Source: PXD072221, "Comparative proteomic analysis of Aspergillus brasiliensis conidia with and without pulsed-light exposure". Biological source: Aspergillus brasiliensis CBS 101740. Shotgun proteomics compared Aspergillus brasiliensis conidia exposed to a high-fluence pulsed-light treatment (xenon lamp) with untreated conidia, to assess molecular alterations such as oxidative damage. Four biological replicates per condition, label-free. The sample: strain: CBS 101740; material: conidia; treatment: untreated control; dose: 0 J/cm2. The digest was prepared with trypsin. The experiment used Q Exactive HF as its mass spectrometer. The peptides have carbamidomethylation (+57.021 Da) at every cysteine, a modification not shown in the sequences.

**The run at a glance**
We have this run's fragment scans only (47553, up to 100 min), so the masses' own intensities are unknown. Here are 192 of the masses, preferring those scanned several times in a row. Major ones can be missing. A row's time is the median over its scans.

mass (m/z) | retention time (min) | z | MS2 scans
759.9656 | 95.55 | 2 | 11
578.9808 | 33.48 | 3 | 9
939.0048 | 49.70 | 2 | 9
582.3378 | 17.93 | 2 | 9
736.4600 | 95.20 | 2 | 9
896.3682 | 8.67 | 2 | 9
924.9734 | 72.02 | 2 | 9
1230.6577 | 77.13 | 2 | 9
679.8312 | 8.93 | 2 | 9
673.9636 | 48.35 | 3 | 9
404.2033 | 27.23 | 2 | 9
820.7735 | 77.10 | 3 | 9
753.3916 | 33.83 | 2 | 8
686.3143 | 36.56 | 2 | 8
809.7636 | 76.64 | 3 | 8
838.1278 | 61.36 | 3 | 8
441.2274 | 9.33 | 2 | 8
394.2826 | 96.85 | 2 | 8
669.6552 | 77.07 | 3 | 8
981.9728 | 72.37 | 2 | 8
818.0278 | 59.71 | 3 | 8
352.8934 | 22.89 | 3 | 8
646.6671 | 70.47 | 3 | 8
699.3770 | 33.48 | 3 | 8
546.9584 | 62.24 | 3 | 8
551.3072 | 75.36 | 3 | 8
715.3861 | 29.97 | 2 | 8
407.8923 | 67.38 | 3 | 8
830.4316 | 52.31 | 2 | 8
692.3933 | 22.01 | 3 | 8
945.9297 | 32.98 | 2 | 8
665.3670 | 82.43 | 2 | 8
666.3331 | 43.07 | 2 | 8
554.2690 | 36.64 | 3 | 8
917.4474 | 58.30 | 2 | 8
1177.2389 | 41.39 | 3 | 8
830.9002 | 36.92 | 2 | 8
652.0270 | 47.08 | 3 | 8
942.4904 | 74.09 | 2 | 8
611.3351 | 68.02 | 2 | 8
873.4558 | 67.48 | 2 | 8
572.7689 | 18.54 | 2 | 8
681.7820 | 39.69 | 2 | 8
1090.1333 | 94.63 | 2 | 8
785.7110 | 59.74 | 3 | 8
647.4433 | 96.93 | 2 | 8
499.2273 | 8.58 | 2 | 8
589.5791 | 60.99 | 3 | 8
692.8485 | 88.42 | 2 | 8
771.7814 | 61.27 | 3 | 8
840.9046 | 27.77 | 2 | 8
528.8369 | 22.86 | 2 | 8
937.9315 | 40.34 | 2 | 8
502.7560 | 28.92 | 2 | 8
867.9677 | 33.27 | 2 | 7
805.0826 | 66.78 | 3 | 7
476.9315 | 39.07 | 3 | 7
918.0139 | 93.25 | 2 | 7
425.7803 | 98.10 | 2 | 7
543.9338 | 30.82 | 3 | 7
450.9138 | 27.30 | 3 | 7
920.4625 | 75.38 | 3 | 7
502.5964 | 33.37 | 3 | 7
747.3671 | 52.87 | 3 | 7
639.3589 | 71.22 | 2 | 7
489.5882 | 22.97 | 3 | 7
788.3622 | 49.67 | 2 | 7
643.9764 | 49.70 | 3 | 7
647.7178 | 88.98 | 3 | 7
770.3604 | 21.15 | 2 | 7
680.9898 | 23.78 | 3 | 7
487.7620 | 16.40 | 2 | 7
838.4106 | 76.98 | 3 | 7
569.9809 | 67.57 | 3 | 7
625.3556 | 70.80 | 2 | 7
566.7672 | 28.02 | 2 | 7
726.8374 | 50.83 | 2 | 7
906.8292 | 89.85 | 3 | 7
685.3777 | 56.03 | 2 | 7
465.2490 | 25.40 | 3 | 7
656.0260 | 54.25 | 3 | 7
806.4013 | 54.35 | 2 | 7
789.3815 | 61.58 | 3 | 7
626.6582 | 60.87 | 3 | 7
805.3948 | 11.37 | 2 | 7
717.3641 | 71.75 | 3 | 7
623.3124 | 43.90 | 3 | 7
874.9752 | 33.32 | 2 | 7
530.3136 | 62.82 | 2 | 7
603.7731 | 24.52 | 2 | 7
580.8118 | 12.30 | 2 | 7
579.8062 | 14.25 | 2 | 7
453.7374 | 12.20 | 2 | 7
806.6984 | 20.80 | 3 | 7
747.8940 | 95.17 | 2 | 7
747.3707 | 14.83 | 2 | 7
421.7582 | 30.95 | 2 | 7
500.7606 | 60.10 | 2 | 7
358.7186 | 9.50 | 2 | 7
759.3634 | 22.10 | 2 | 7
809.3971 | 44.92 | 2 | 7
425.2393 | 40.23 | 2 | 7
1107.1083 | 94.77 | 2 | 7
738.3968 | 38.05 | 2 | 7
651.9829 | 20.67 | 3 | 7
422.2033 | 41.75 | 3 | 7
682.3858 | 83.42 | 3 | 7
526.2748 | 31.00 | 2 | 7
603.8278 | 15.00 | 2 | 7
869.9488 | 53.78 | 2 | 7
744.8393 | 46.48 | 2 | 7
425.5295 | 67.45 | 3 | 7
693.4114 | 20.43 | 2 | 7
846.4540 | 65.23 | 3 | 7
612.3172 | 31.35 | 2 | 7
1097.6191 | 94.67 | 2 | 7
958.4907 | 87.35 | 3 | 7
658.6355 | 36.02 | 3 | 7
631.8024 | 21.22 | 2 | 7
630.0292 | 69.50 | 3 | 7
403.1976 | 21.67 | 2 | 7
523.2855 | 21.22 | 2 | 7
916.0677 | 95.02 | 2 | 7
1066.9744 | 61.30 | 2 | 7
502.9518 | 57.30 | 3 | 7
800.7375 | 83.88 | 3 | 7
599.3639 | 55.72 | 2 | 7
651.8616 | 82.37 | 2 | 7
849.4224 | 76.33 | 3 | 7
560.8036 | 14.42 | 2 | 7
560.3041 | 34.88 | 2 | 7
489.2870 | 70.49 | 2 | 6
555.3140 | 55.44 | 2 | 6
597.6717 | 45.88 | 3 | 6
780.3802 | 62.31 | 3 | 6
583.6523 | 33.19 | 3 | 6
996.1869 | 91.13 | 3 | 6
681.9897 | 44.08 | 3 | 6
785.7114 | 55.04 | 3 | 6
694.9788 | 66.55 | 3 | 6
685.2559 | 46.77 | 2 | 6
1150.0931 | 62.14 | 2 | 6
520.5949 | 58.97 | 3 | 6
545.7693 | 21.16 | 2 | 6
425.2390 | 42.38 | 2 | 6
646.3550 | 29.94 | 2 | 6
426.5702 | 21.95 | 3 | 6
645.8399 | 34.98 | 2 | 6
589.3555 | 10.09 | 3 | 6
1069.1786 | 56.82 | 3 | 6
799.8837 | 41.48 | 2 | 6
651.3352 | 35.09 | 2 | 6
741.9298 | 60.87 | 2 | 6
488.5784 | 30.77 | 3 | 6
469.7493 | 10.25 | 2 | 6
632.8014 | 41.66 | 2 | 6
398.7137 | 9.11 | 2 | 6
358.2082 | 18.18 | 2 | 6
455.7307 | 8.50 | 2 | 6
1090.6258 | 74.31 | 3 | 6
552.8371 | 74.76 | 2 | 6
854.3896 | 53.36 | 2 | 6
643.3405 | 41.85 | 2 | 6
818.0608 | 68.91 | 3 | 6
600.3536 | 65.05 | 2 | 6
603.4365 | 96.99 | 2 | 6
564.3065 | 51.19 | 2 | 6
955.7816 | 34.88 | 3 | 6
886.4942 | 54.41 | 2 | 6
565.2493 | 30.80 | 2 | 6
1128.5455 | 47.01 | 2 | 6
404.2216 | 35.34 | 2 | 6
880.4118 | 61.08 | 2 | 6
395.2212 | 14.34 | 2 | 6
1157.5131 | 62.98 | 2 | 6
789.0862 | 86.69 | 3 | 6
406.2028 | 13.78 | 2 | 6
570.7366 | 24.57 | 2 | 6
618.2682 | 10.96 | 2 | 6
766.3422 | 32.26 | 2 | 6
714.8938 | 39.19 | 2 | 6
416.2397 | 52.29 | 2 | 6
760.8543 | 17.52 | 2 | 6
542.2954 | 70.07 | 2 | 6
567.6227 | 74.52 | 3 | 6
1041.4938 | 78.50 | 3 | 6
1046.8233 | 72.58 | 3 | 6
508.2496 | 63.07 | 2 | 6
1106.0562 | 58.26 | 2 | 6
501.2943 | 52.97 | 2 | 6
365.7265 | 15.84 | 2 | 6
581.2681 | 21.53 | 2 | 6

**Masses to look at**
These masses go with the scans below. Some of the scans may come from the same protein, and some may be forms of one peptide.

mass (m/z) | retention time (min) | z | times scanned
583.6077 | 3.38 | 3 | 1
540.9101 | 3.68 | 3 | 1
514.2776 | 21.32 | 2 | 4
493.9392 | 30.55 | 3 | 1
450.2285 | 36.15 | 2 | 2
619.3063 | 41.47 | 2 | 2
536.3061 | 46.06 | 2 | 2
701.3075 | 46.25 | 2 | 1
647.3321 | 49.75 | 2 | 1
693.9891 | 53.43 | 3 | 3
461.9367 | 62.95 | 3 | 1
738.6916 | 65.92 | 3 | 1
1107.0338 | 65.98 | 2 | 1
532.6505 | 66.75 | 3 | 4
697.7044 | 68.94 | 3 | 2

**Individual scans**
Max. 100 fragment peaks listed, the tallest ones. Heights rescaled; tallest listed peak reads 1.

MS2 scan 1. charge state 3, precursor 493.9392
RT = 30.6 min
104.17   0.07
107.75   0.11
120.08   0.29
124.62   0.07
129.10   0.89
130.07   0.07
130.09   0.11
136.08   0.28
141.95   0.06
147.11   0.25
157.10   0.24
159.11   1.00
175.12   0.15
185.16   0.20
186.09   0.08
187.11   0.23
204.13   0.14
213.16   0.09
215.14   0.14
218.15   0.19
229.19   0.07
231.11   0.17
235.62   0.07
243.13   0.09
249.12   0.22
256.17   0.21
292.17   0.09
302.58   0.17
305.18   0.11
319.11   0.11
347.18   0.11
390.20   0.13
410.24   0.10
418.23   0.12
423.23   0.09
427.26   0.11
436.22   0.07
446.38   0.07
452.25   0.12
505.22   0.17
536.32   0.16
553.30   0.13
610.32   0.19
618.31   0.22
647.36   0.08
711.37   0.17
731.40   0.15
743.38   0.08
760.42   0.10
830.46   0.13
Labelled peaks:
| m/z | ion |
|---|---|
| 147.11 | y1 |
| 218.15 | y2 |
| 418.23 | y4 |
| 760.42 | y7 |
| 647.36 | y11++ |
| 187.11 | b2 |
| 129.10 | y1-H2O |
| 130.09 | y1-NH3 |
| 743.38 | y7-NH3 |
| 159.11 | a2 |
| 136.08 | immonium Y |
First choice: SVELYKQTIAEAK
Est. probability: 90%
Other contenders: n/a
From: Phosphoglycerate kinase (ASPBRDRAFT_121608, A0A1L9UQT3)

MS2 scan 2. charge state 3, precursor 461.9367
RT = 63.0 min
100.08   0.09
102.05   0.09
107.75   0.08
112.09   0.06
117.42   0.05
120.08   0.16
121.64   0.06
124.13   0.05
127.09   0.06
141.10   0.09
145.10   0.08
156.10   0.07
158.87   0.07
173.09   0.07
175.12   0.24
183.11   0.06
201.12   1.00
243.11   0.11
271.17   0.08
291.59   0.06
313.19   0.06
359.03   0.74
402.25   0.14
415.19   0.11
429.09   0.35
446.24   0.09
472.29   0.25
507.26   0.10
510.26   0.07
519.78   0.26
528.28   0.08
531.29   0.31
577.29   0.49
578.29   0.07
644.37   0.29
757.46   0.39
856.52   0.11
Labelled peaks:
| m/z | ion |
|---|---|
| 175.12 | y1 |
| 402.25 | y3 |
| 531.29 | y4 |
| 644.37 | y5 |
| 757.46 | y6 |
| 856.52 | y7 |
| 173.09 | b2 |
| 415.19 | b5 |
| 528.28 | b6 |
| 271.17 | y2-NH3 |
| 510.26 | b6-H2O |
| 145.10 | a2 |
| 243.11 | internal-GGQ |
| 102.05 | immonium E |
| 112.09 | immonium R-NH3 |
First choice: ATGGQIVLLENLR
Est. probability: 99%
Other contenders: n/a
From: Phosphoglycerate kinase (ASPBRDRAFT_121608, A0A1L9UQT3)

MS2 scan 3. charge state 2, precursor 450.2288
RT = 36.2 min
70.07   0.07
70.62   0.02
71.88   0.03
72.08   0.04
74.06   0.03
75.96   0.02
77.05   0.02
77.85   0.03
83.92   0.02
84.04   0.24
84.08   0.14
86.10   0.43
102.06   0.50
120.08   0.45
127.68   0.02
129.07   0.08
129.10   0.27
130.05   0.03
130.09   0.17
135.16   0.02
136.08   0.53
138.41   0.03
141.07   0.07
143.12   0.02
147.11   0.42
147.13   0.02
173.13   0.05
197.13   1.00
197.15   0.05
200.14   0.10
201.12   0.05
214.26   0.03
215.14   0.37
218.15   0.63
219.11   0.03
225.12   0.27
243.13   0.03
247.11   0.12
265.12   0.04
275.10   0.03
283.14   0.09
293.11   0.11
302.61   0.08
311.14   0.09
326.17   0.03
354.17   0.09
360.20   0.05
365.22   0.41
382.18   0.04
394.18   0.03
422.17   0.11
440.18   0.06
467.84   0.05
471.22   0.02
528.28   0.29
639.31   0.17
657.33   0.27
Labelled peaks:
| m/z | ion |
|---|---|
| 147.11 | y1 |
| 218.15 | y2 |
| 365.22 | y3 |
| 528.28 | y4 |
| 657.33 | y5 |
| 243.13 | b2 |
| 129.10 | y1-H2O |
| 130.09 | y1-NH3 |
| 200.14 | y2-H2O |
| 201.12 | y2-NH3 |
| 639.31 | y5-H2O |
| 225.12 | b2-H2O |
| 354.17 | b3-H2O |
| 102.06 | a1 |
| 215.14 | a2 |
| 219.11 | internal-FA |
| 265.12 | internal-EY-CO |
| 275.10 | internal-EY-H2O |
| 283.14 | internal-YF-CO |
| 293.11 | internal-EY |
| 311.14 | internal-YF |
| 382.18 | internal-YFA |
| 422.17 | internal-EYF-H2O |
| 440.18 | internal-EYF |
| 84.04 | immonium E-H2O |
| 84.08 | immonium K-NH3 |
| 86.10 | immonium L/I |
| 120.08 | immonium F |
| 136.08 | immonium Y |
First choice: ELEYFAK
Est. probability: 99%
Other contenders: n/a
From: Phosphoglycerate kinase (ASPBRDRAFT_121608, A0A1L9UQT3)

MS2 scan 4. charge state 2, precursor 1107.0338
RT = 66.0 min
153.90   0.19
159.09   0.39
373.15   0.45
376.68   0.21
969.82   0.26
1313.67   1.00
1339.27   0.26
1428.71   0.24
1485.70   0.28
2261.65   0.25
Labelled peaks:
| m/z | ion |
|---|---|
| 1313.67 | y13 |
| 1428.71 | y14 |
| 1485.70 | y15 |
| 373.15 | b3 |
| 159.09 | immonium W |
First choice: DAWVAGGAGDPNSGSAALNEVVR
Est. probability: 60%
Other contenders: n/a
From: Peptidase M28 domain-containing protein (ASPBRDRAFT_44760, A0A1L9UFV9), if the peptide is right

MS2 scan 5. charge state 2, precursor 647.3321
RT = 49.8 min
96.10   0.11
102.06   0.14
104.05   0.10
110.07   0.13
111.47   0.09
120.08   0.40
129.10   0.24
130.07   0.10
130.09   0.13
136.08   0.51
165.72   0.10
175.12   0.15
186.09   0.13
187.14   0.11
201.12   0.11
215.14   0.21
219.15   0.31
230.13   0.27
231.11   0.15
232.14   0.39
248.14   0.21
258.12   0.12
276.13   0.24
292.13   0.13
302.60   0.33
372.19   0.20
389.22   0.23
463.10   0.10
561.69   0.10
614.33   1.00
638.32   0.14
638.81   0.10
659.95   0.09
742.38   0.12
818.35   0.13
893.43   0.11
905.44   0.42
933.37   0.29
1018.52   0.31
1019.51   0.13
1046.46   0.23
Labelled peaks:
| m/z | ion |
|---|---|
| 175.12 | y1 |
| 232.14 | y2 |
| 614.33 | y6 |
| 742.38 | y7 |
| 905.44 | y8 |
| 1018.52 | y9 |
| 276.13 | b2 |
| 389.22 | b3 |
| 258.12 | b2-H2O |
| 372.19 | b3-NH3 |
| 248.14 | a2 |
| 638.32 | p-H2O++ |
| 638.81 | p-NH3++ |
| 292.13 | internal-YQ |
| 120.08 | immonium F |
| 136.08 | immonium Y |
First choice: QFLYQPGLDGR
Est. probability: 99%
Other contenders: n/a
From: Peptidase M28 domain-containing protein (ASPBRDRAFT_44760, A0A1L9UFV9)

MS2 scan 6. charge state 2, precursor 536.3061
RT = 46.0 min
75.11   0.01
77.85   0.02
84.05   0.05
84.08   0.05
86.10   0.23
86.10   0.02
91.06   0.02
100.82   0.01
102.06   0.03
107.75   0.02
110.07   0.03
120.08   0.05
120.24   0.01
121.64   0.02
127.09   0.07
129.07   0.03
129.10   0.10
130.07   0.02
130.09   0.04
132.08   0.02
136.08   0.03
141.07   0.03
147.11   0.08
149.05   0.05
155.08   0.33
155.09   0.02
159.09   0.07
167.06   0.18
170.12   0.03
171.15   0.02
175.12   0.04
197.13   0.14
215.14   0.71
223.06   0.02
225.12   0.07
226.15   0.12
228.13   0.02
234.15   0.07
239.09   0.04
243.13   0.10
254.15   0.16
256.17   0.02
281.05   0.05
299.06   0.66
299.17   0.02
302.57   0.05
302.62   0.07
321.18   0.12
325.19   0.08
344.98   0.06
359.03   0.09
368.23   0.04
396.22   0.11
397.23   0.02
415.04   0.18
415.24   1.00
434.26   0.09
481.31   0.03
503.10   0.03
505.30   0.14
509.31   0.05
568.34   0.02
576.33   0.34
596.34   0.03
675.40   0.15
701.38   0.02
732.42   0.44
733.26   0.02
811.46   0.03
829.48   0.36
Labelled peaks:
| m/z | ion |
|---|---|
| 147.11 | y1 |
| 234.15 | y2 |
| 321.18 | y3 |
| 434.26 | y4 |
| 505.30 | y5 |
| 576.33 | y6 |
| 675.40 | y7 |
| 732.42 | y8 |
| 829.48 | y9 |
| 415.24 | y9++ |
| 243.13 | b2 |
| 129.10 | y1-H2O |
| 130.09 | y1-NH3 |
| 225.12 | b2-H2O |
| 102.06 | a1 |
| 215.14 | a2 |
| 127.09 | internal-PG-CO |
| 155.08 | internal-PG |
| 228.13 | internal-GVA |
| 254.15 | internal-PGV |
| 256.17 | internal-AAL |
| 299.17 | internal-GVAA |
| 325.19 | internal-PGVA |
| 396.22 | internal-PGVAA |
| 509.31 | internal-PGVAAL |
| 84.05 | immonium E-H2O |
| 84.08 | immonium K-NH3 |
| 86.10 | immonium L/I |
First choice: ELPGVAALSSK
Est. probability: 99%
Other contenders: n/a
From: Phosphoglycerate kinase (ASPBRDRAFT_121608, A0A1L9UQT3)

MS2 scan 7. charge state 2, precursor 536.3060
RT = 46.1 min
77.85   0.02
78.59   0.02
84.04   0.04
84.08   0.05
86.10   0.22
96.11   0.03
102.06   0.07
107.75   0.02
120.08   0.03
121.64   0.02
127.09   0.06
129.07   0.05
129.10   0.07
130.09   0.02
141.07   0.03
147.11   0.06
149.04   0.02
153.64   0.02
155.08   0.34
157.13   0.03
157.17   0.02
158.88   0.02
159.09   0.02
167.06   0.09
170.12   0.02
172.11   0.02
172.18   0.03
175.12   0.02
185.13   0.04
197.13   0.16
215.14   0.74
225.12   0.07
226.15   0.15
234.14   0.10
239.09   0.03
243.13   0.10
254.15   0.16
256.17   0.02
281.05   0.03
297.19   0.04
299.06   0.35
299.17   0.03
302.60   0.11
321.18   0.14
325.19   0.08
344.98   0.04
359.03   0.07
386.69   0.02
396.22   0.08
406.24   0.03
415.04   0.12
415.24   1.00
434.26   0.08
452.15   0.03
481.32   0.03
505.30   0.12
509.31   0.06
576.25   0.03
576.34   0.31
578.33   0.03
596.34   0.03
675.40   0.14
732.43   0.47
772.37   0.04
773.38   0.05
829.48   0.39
The same precursor as scan 6 and at about the same time. Recurring here: scan 6's y3, y4, y5, y6, y7, y8, y9 and y9++.
Labelled peaks:
| m/z | ion |
|---|---|
| 147.11 | y1 |
| 234.14 | y2 |
| 321.18 | y3 |
| 434.26 | y4 |
| 505.30 | y5 |
| 576.34 | y6 |
| 675.40 | y7 |
| 732.43 | y8 |
| 829.48 | y9 |
| 415.24 | y9++ |
| 243.13 | b2 |
| 129.10 | y1-H2O |
| 130.09 | y1-NH3 |
| 406.24 | y9-H2O++ |
| 225.12 | b2-H2O |
| 102.06 | a1 |
| 215.14 | a2 |
| 127.09 | internal-PG-CO |
| 155.08 | internal-PG |
| 157.13 | internal-AL-CO |
| 185.13 | internal-AL |
| 254.15 | internal-PGV |
| 256.17 | internal-AAL |
| 299.17 | internal-GVAA |
| 325.19 | internal-PGVA |
| 396.22 | internal-PGVAA |
| 509.31 | internal-PGVAAL |
| 84.04 | immonium E-H2O |
| 84.08 | immonium K-NH3 |
| 86.10 | immonium L/I |
First choice: ELPGVAALSSK
Est. probability: 99%
Other contenders: n/a
From: Phosphoglycerate kinase (ASPBRDRAFT_121608, A0A1L9UQT3)

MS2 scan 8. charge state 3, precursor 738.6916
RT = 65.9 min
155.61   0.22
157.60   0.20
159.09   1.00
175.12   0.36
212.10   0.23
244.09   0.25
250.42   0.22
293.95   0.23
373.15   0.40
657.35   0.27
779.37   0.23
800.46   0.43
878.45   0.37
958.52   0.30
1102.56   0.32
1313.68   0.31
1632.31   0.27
Labelled peaks:
| m/z | ion |
|---|---|
| 175.12 | y1 |
| 800.46 | y7 |
| 958.52 | y9 |
| 1102.56 | y11 |
| 1313.68 | y13 |
| 657.35 | y13++ |
| 373.15 | b3 |
| 212.10 | internal-PN |
| 244.09 | internal-NE |
| 159.09 | immonium W |
First choice: DAWVAGGAGDPNSGSAALNEVVR isolated at M+1
Est. probability: 90%
Other contenders: n/a
From: Peptidase M28 domain-containing protein (ASPBRDRAFT_44760, A0A1L9UFV9)

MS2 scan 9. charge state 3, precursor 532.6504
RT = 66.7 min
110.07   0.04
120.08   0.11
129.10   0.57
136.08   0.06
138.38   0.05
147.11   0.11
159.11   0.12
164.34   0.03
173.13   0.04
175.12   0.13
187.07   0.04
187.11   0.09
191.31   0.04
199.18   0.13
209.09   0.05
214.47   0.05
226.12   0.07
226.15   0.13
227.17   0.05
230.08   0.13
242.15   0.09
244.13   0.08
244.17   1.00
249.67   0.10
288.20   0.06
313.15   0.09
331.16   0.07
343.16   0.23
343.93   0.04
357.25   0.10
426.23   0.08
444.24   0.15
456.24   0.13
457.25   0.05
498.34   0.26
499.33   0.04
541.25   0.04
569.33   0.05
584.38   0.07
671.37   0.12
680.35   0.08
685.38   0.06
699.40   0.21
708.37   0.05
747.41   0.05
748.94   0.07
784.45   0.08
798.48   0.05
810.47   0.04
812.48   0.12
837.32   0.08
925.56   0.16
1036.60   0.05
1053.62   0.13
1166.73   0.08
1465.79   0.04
Labelled peaks:
| m/z | ion |
|---|---|
| 147.11 | y1 |
| 244.17 | y2 |
| 357.25 | y3 |
| 584.38 | y5 |
| 699.40 | y6 |
| 812.48 | y7 |
| 925.56 | y8 |
| 1053.62 | y9 |
| 1166.73 | y10 |
| 748.94 | y13++ |
| 187.11 | b2 |
| 671.37 | b6 |
| 784.45 | b7 |
| 129.10 | y1-H2O |
| 226.15 | y2-H2O |
| 1036.60 | y9-NH3 |
| 159.11 | a2 |
| 199.18 | internal-LI-CO |
| 227.17 | internal-LI |
| 230.08 | internal-DN |
| 242.15 | internal-IQ |
| 313.15 | internal-SDK-H2O |
| 331.16 | internal-SDK |
| 343.16 | internal-IDN |
| 444.24 | internal-SDKI |
| 456.24 | internal-LIDN |
First choice: VSDKIQLIDNLLPK
Est. probability: 99%
Other contenders: n/a
From: Phosphoglycerate kinase (ASPBRDRAFT_121608, A0A1L9UQT3)

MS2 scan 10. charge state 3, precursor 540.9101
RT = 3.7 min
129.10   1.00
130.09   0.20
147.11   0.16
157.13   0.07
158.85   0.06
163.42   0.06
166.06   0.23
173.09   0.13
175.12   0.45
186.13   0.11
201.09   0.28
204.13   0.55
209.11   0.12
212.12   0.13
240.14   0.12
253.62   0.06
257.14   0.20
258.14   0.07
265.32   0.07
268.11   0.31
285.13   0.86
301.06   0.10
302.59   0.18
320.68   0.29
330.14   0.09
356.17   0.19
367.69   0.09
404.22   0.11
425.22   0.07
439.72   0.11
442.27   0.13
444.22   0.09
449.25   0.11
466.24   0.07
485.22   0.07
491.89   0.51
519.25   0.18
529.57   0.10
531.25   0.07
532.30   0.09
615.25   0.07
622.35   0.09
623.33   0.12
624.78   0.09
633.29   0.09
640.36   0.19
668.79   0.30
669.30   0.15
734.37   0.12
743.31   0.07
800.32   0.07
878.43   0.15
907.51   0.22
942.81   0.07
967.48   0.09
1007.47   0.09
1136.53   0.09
Labelled peaks:
| m/z | ion |
|---|---|
| 147.11 | y1 |
| 204.13 | y2 |
| 404.22 | y4 |
| 519.25 | y5 |
| 734.37 | y7 |
| 367.69 | y7++ |
| 878.43 | y9 |
| 439.72 | y9++ |
| 1007.47 | y10 |
| 1136.53 | y11 |
| 633.29 | y12++ |
| 668.79 | y13++ |
| 491.89 | y14+++ |
| 285.13 | b2 |
| 356.17 | b3 |
| 485.22 | b4 |
| 743.31 | b6 |
| 800.32 | b7 |
| 129.10 | y1-H2O |
| 130.09 | y1-NH3 |
| 186.13 | y2-H2O |
| 624.78 | y12-NH3++ |
| 257.14 | a2 |
| 444.22 | internal-KDAE |
First choice: FHAEEEGSSKDAEGK
Est. probability: 99%
Other contenders: n/a
From: Phosphoglycerate kinase (ASPBRDRAFT_121608, A0A1L9UQT3)

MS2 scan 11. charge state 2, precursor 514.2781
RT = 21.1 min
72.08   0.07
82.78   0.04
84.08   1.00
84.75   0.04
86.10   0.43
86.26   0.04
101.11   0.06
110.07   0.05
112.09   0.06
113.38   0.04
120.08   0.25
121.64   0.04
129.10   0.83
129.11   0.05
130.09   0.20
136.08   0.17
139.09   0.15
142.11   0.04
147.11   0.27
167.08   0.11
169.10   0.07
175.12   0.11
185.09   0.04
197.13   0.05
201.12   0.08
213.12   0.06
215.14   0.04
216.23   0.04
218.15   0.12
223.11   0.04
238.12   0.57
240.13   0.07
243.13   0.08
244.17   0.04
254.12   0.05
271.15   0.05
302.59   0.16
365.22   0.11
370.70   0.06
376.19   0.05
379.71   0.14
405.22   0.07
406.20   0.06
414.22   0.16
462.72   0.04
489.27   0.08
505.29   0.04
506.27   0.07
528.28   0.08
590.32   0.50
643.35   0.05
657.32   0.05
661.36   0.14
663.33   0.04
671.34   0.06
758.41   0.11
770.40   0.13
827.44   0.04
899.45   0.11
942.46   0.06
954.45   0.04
Compared with scan 3, the neutral mass is about 128.10 Da heavier. Shared peaks include that scan's y1, y2, y3, y4 and y5.
Labelled peaks:
| m/z | ion |
|---|---|
| 147.11 | y1 |
| 218.15 | y2 |
| 365.22 | y3 |
| 528.28 | y4 |
| 657.32 | y5 |
| 770.40 | y6 |
| 899.45 | y7 |
| 663.33 | b5 |
| 129.10 | y1-H2O |
| 130.09 | y1-NH3 |
| 201.12 | y2-NH3 |
| 240.13 | b2-H2O |
| 101.11 | a1 |
| 406.20 | internal-LEY |
| 84.08 | immonium K-NH3 |
| 86.10 | immonium L/I |
| 120.08 | immonium F |
| 136.08 | immonium Y |
First choice: KELEYFAK
Est. probability: 99%
Other contenders: n/a
From: Phosphoglycerate kinase (ASPBRDRAFT_121608, A0A1L9UQT3)

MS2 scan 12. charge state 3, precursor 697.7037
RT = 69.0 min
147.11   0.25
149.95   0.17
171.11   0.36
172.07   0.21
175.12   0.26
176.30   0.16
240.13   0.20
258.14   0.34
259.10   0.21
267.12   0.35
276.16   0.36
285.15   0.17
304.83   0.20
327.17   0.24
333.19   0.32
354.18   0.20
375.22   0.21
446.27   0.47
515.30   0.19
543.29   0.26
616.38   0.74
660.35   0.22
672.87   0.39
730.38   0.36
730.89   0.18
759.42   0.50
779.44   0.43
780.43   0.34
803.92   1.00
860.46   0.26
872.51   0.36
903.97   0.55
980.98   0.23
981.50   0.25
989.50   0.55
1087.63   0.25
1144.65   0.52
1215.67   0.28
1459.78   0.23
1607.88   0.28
Labelled peaks:
| m/z | ion |
|---|---|
| 147.11 | y1 |
| 276.16 | y2 |
| 375.22 | y3 |
| 660.35 | y6 |
| 759.42 | y7 |
| 872.51 | y8 |
| 1087.63 | y10 |
| 1144.65 | y11 |
| 672.87 | y13++ |
| 1459.78 | y14 |
| 730.38 | y14++ |
| 803.92 | y15++ |
| 860.46 | y16++ |
| 903.97 | y17++ |
| 989.50 | y19++ |
| 171.11 | b2 |
| 285.15 | b3 |
| 258.14 | y2-H2O |
| 980.98 | y19-NH3++ |
| 354.18 | b4-H2O |
| 172.07 | internal-GN |
| 259.10 | internal-GNS |
First choice: IGNSLFDEAGSKIVGEVVEK
Est. probability: 99%
Other contenders: n/a
From: Phosphoglycerate kinase (ASPBRDRAFT_121608, A0A1L9UQT3)

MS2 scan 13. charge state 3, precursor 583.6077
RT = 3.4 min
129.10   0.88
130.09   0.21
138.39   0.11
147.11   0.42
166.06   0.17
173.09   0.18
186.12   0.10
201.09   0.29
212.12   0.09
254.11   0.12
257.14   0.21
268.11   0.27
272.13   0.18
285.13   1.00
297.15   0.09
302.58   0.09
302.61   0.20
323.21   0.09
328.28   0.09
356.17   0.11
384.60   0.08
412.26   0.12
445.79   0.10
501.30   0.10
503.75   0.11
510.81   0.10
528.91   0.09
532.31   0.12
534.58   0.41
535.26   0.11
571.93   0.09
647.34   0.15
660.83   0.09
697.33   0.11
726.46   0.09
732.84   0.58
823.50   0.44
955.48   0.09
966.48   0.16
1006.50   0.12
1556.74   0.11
Against scan 10, this peptide measures about 128.09 Da heavier. Shared peaks include scan 10's b2, b3 and y1. Moved by the same mass, divided by the ion's charge: scan 10's y4 to 532.31 (y5 here), y5 to 647.34 (y6 here), y9 to 1006.50 (y10 here), y12++ to 697.33 (y13++ here), y13++ to 732.84 (y14++ here).
Labelled peaks:
| m/z | ion |
|---|---|
| 147.11 | y1 |
| 532.31 | y5 |
| 647.34 | y6 |
| 1006.50 | y10 |
| 697.33 | y13++ |
| 732.84 | y14++ |
| 534.58 | y15+++ |
| 285.13 | b2 |
| 356.17 | b3 |
| 129.10 | y1-H2O |
| 130.09 | y1-NH3 |
| 257.14 | a2 |
First choice: FHAEEEGSSKDAEGKK
Est. probability: 90%
Other contenders: n/a
From: Phosphoglycerate kinase (ASPBRDRAFT_121608, A0A1L9UQT3)

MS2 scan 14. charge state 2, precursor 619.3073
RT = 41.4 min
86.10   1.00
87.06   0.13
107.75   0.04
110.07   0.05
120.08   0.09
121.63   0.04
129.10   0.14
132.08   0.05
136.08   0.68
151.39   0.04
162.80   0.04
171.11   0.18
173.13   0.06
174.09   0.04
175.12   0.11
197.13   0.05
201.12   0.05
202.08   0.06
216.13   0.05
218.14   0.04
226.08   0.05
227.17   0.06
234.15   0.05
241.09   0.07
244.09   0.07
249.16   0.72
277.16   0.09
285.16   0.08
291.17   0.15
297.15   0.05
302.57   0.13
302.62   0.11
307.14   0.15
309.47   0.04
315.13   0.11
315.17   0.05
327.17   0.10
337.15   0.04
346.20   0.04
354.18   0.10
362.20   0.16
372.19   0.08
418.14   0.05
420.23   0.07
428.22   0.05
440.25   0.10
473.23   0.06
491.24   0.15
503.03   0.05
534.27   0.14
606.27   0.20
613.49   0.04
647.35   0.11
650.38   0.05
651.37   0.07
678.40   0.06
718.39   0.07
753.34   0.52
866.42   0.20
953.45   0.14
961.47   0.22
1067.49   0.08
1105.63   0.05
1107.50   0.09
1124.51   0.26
Against scan 12, the neutral mass is about 853.49 Da lighter. Shared peaks include scan 12's b2 and b3. Shifted by that mass: scan 12's y11 to 291.17 (y3 here).
Labelled peaks:
| m/z | ion |
|---|---|
| 234.15 | y2 |
| 291.17 | y3 |
| 362.20 | y4 |
| 491.24 | y5 |
| 606.27 | y6 |
| 753.34 | y7 |
| 866.42 | y8 |
| 953.45 | y9 |
| 1067.49 | y10 |
| 1124.51 | y11 |
| 171.11 | b2 |
| 285.16 | b3 |
| 372.19 | b4 |
| 129.10 | y1-H2O |
| 216.13 | y2-H2O |
| 473.23 | y5-H2O |
| 1107.50 | y11-NH3 |
| 354.18 | b4-H2O |
| 173.13 | internal-SL-CO |
| 174.09 | internal-NS-CO |
| 201.12 | internal-SL |
| 202.08 | internal-NS |
| 297.15 | internal-NSL-H2O |
| 315.17 | internal-NSL |
| 86.10 | immonium L/I |
| 87.06 | immonium N |
| 120.08 | immonium F |
First choice: IGNSLFDEAGSK
Est. probability: 99%
Other contenders: n/a
From: Phosphoglycerate kinase (ASPBRDRAFT_121608, A0A1L9UQT3)

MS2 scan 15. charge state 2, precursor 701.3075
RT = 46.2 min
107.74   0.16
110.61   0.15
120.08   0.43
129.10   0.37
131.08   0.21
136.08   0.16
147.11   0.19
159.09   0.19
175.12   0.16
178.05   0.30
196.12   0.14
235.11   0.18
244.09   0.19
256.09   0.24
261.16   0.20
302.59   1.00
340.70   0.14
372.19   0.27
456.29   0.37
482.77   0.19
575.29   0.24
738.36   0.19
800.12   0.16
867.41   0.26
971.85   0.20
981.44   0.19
Labelled peaks:
| m/z | ion |
|---|---|
| 147.11 | y1 |
| 261.16 | y3 |
| 575.29 | y5 |
| 738.36 | y6 |
| 867.41 | y7 |
| 981.44 | y8 |
| 129.10 | y1-H2O |
| 372.19 | y4-NH3 |
| 256.09 | b3-H2O |
| 131.08 | a2 |
| 244.09 | internal-NE |
| 120.08 | immonium F |
| 136.08 | immonium Y |
| 159.09 | immonium W |
First choice: ASDFNEYWQGGK
Est. probability: 99%
Other contenders: n/a
From: Peptidase M28 domain-containing protein (ASPBRDRAFT_44760, A0A1L9UFV9)

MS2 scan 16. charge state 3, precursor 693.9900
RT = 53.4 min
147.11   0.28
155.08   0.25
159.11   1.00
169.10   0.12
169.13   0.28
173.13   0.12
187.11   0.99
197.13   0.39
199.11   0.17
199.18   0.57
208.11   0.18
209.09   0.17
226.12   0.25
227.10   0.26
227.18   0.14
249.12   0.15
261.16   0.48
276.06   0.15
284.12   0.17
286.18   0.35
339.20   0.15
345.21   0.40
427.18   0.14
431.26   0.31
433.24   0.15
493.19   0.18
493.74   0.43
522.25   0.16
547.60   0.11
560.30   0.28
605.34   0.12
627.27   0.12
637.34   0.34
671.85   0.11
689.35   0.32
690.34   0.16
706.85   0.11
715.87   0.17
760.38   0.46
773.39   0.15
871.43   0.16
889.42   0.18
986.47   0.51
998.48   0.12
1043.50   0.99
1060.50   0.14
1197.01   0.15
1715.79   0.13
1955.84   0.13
Labelled peaks:
| m/z | ion |
|---|---|
| 147.11 | y1 |
| 261.16 | y2 |
| 431.26 | y4 |
| 560.30 | y5 |
| 689.35 | y6 |
| 760.38 | y7 |
| 889.42 | y8 |
| 986.47 | y9 |
| 493.74 | y9++ |
| 1043.50 | y10 |
| 522.25 | y10++ |
| 187.11 | b2 |
| 286.18 | b3 |
| 433.24 | b4 |
| 871.43 | y8-H2O |
| 169.10 | b2-H2O |
| 159.11 | a2 |
| 155.08 | internal-GP |
| 199.11 | internal-PE-CO |
| 209.09 | internal-PE-H2O |
| 227.10 | internal-PE |
| 249.12 | internal-FT |
| 276.06 | internal-DC |
| 284.12 | internal-GPE |
| 427.18 | internal-PEAE |
| 493.19 | internal-FTED |
First choice: SVVFTEDCVGPEAEEAVNK
Est. probability: 99%
Other contenders: n/a
From: Phosphoglycerate kinase (ASPBRDRAFT_121608, A0A1L9UQT3)

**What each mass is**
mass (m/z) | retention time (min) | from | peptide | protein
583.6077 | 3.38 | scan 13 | FHAEEEGSSKDAEGKK | Phosphoglycerate kinase (A0A1L9UQT3)
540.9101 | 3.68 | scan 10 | FHAEEEGSSKDAEGK | Phosphoglycerate kinase (A0A1L9UQT3)
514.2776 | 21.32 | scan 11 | KELEYFAK | Phosphoglycerate kinase (A0A1L9UQT3)
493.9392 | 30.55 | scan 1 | SVELYKQTIAEAK | Phosphoglycerate kinase (A0A1L9UQT3)
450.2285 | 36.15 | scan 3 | ELEYFAK | Phosphoglycerate kinase (A0A1L9UQT3)
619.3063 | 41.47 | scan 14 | IGNSLFDEAGSK | Phosphoglycerate kinase (A0A1L9UQT3)
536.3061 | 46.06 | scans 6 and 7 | ELPGVAALSSK | Phosphoglycerate kinase (A0A1L9UQT3)
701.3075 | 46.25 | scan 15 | ASDFNEYWQGGK | Peptidase M28 domain-containing protein (A0A1L9UFV9)
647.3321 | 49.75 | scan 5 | QFLYQPGLDGR | Peptidase M28 domain-containing protein (A0A1L9UFV9)
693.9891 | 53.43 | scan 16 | SVVFTEDCVGPEAEEAVNK | Phosphoglycerate kinase (A0A1L9UQT3)
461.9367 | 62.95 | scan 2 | ATGGQIVLLENLR | Phosphoglycerate kinase (A0A1L9UQT3)
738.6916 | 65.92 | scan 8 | DAWVAGGAGDPNSGSAALNEVVR isolated at M+1 | Peptidase M28 domain-containing protein (A0A1L9UFV9)
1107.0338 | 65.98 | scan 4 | DAWVAGGAGDPNSGSAALNEVVR (uncertain) | Peptidase M28 domain-containing protein (A0A1L9UFV9), if the peptide is right
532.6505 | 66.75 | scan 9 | VSDKIQLIDNLLPK | Phosphoglycerate kinase (A0A1L9UQT3)
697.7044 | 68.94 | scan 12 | IGNSLFDEAGSKIVGEVVEK | Phosphoglycerate kinase (A0A1L9UQT3)

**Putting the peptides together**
- Scans 1, 2, 3, 6, 7, 9, 10, 11, 12, 13, 14 and 16: 11 peptides of Phosphoglycerate kinase (ASPBRDRAFT_121608, A0A1L9UQT3). These scans cover residues 92-139, 192-199, 217-230, 253-272, 320-332 and 407-417 of its 417 residues.
- Scans 5, 8 and 15: 3 peptides of Peptidase M28 domain-containing protein (ASPBRDRAFT_44760, A0A1L9UFV9). These scans cover residues 358-369, 424-446 and 716-726 of its 781 residues. Scan 4 may belong here too.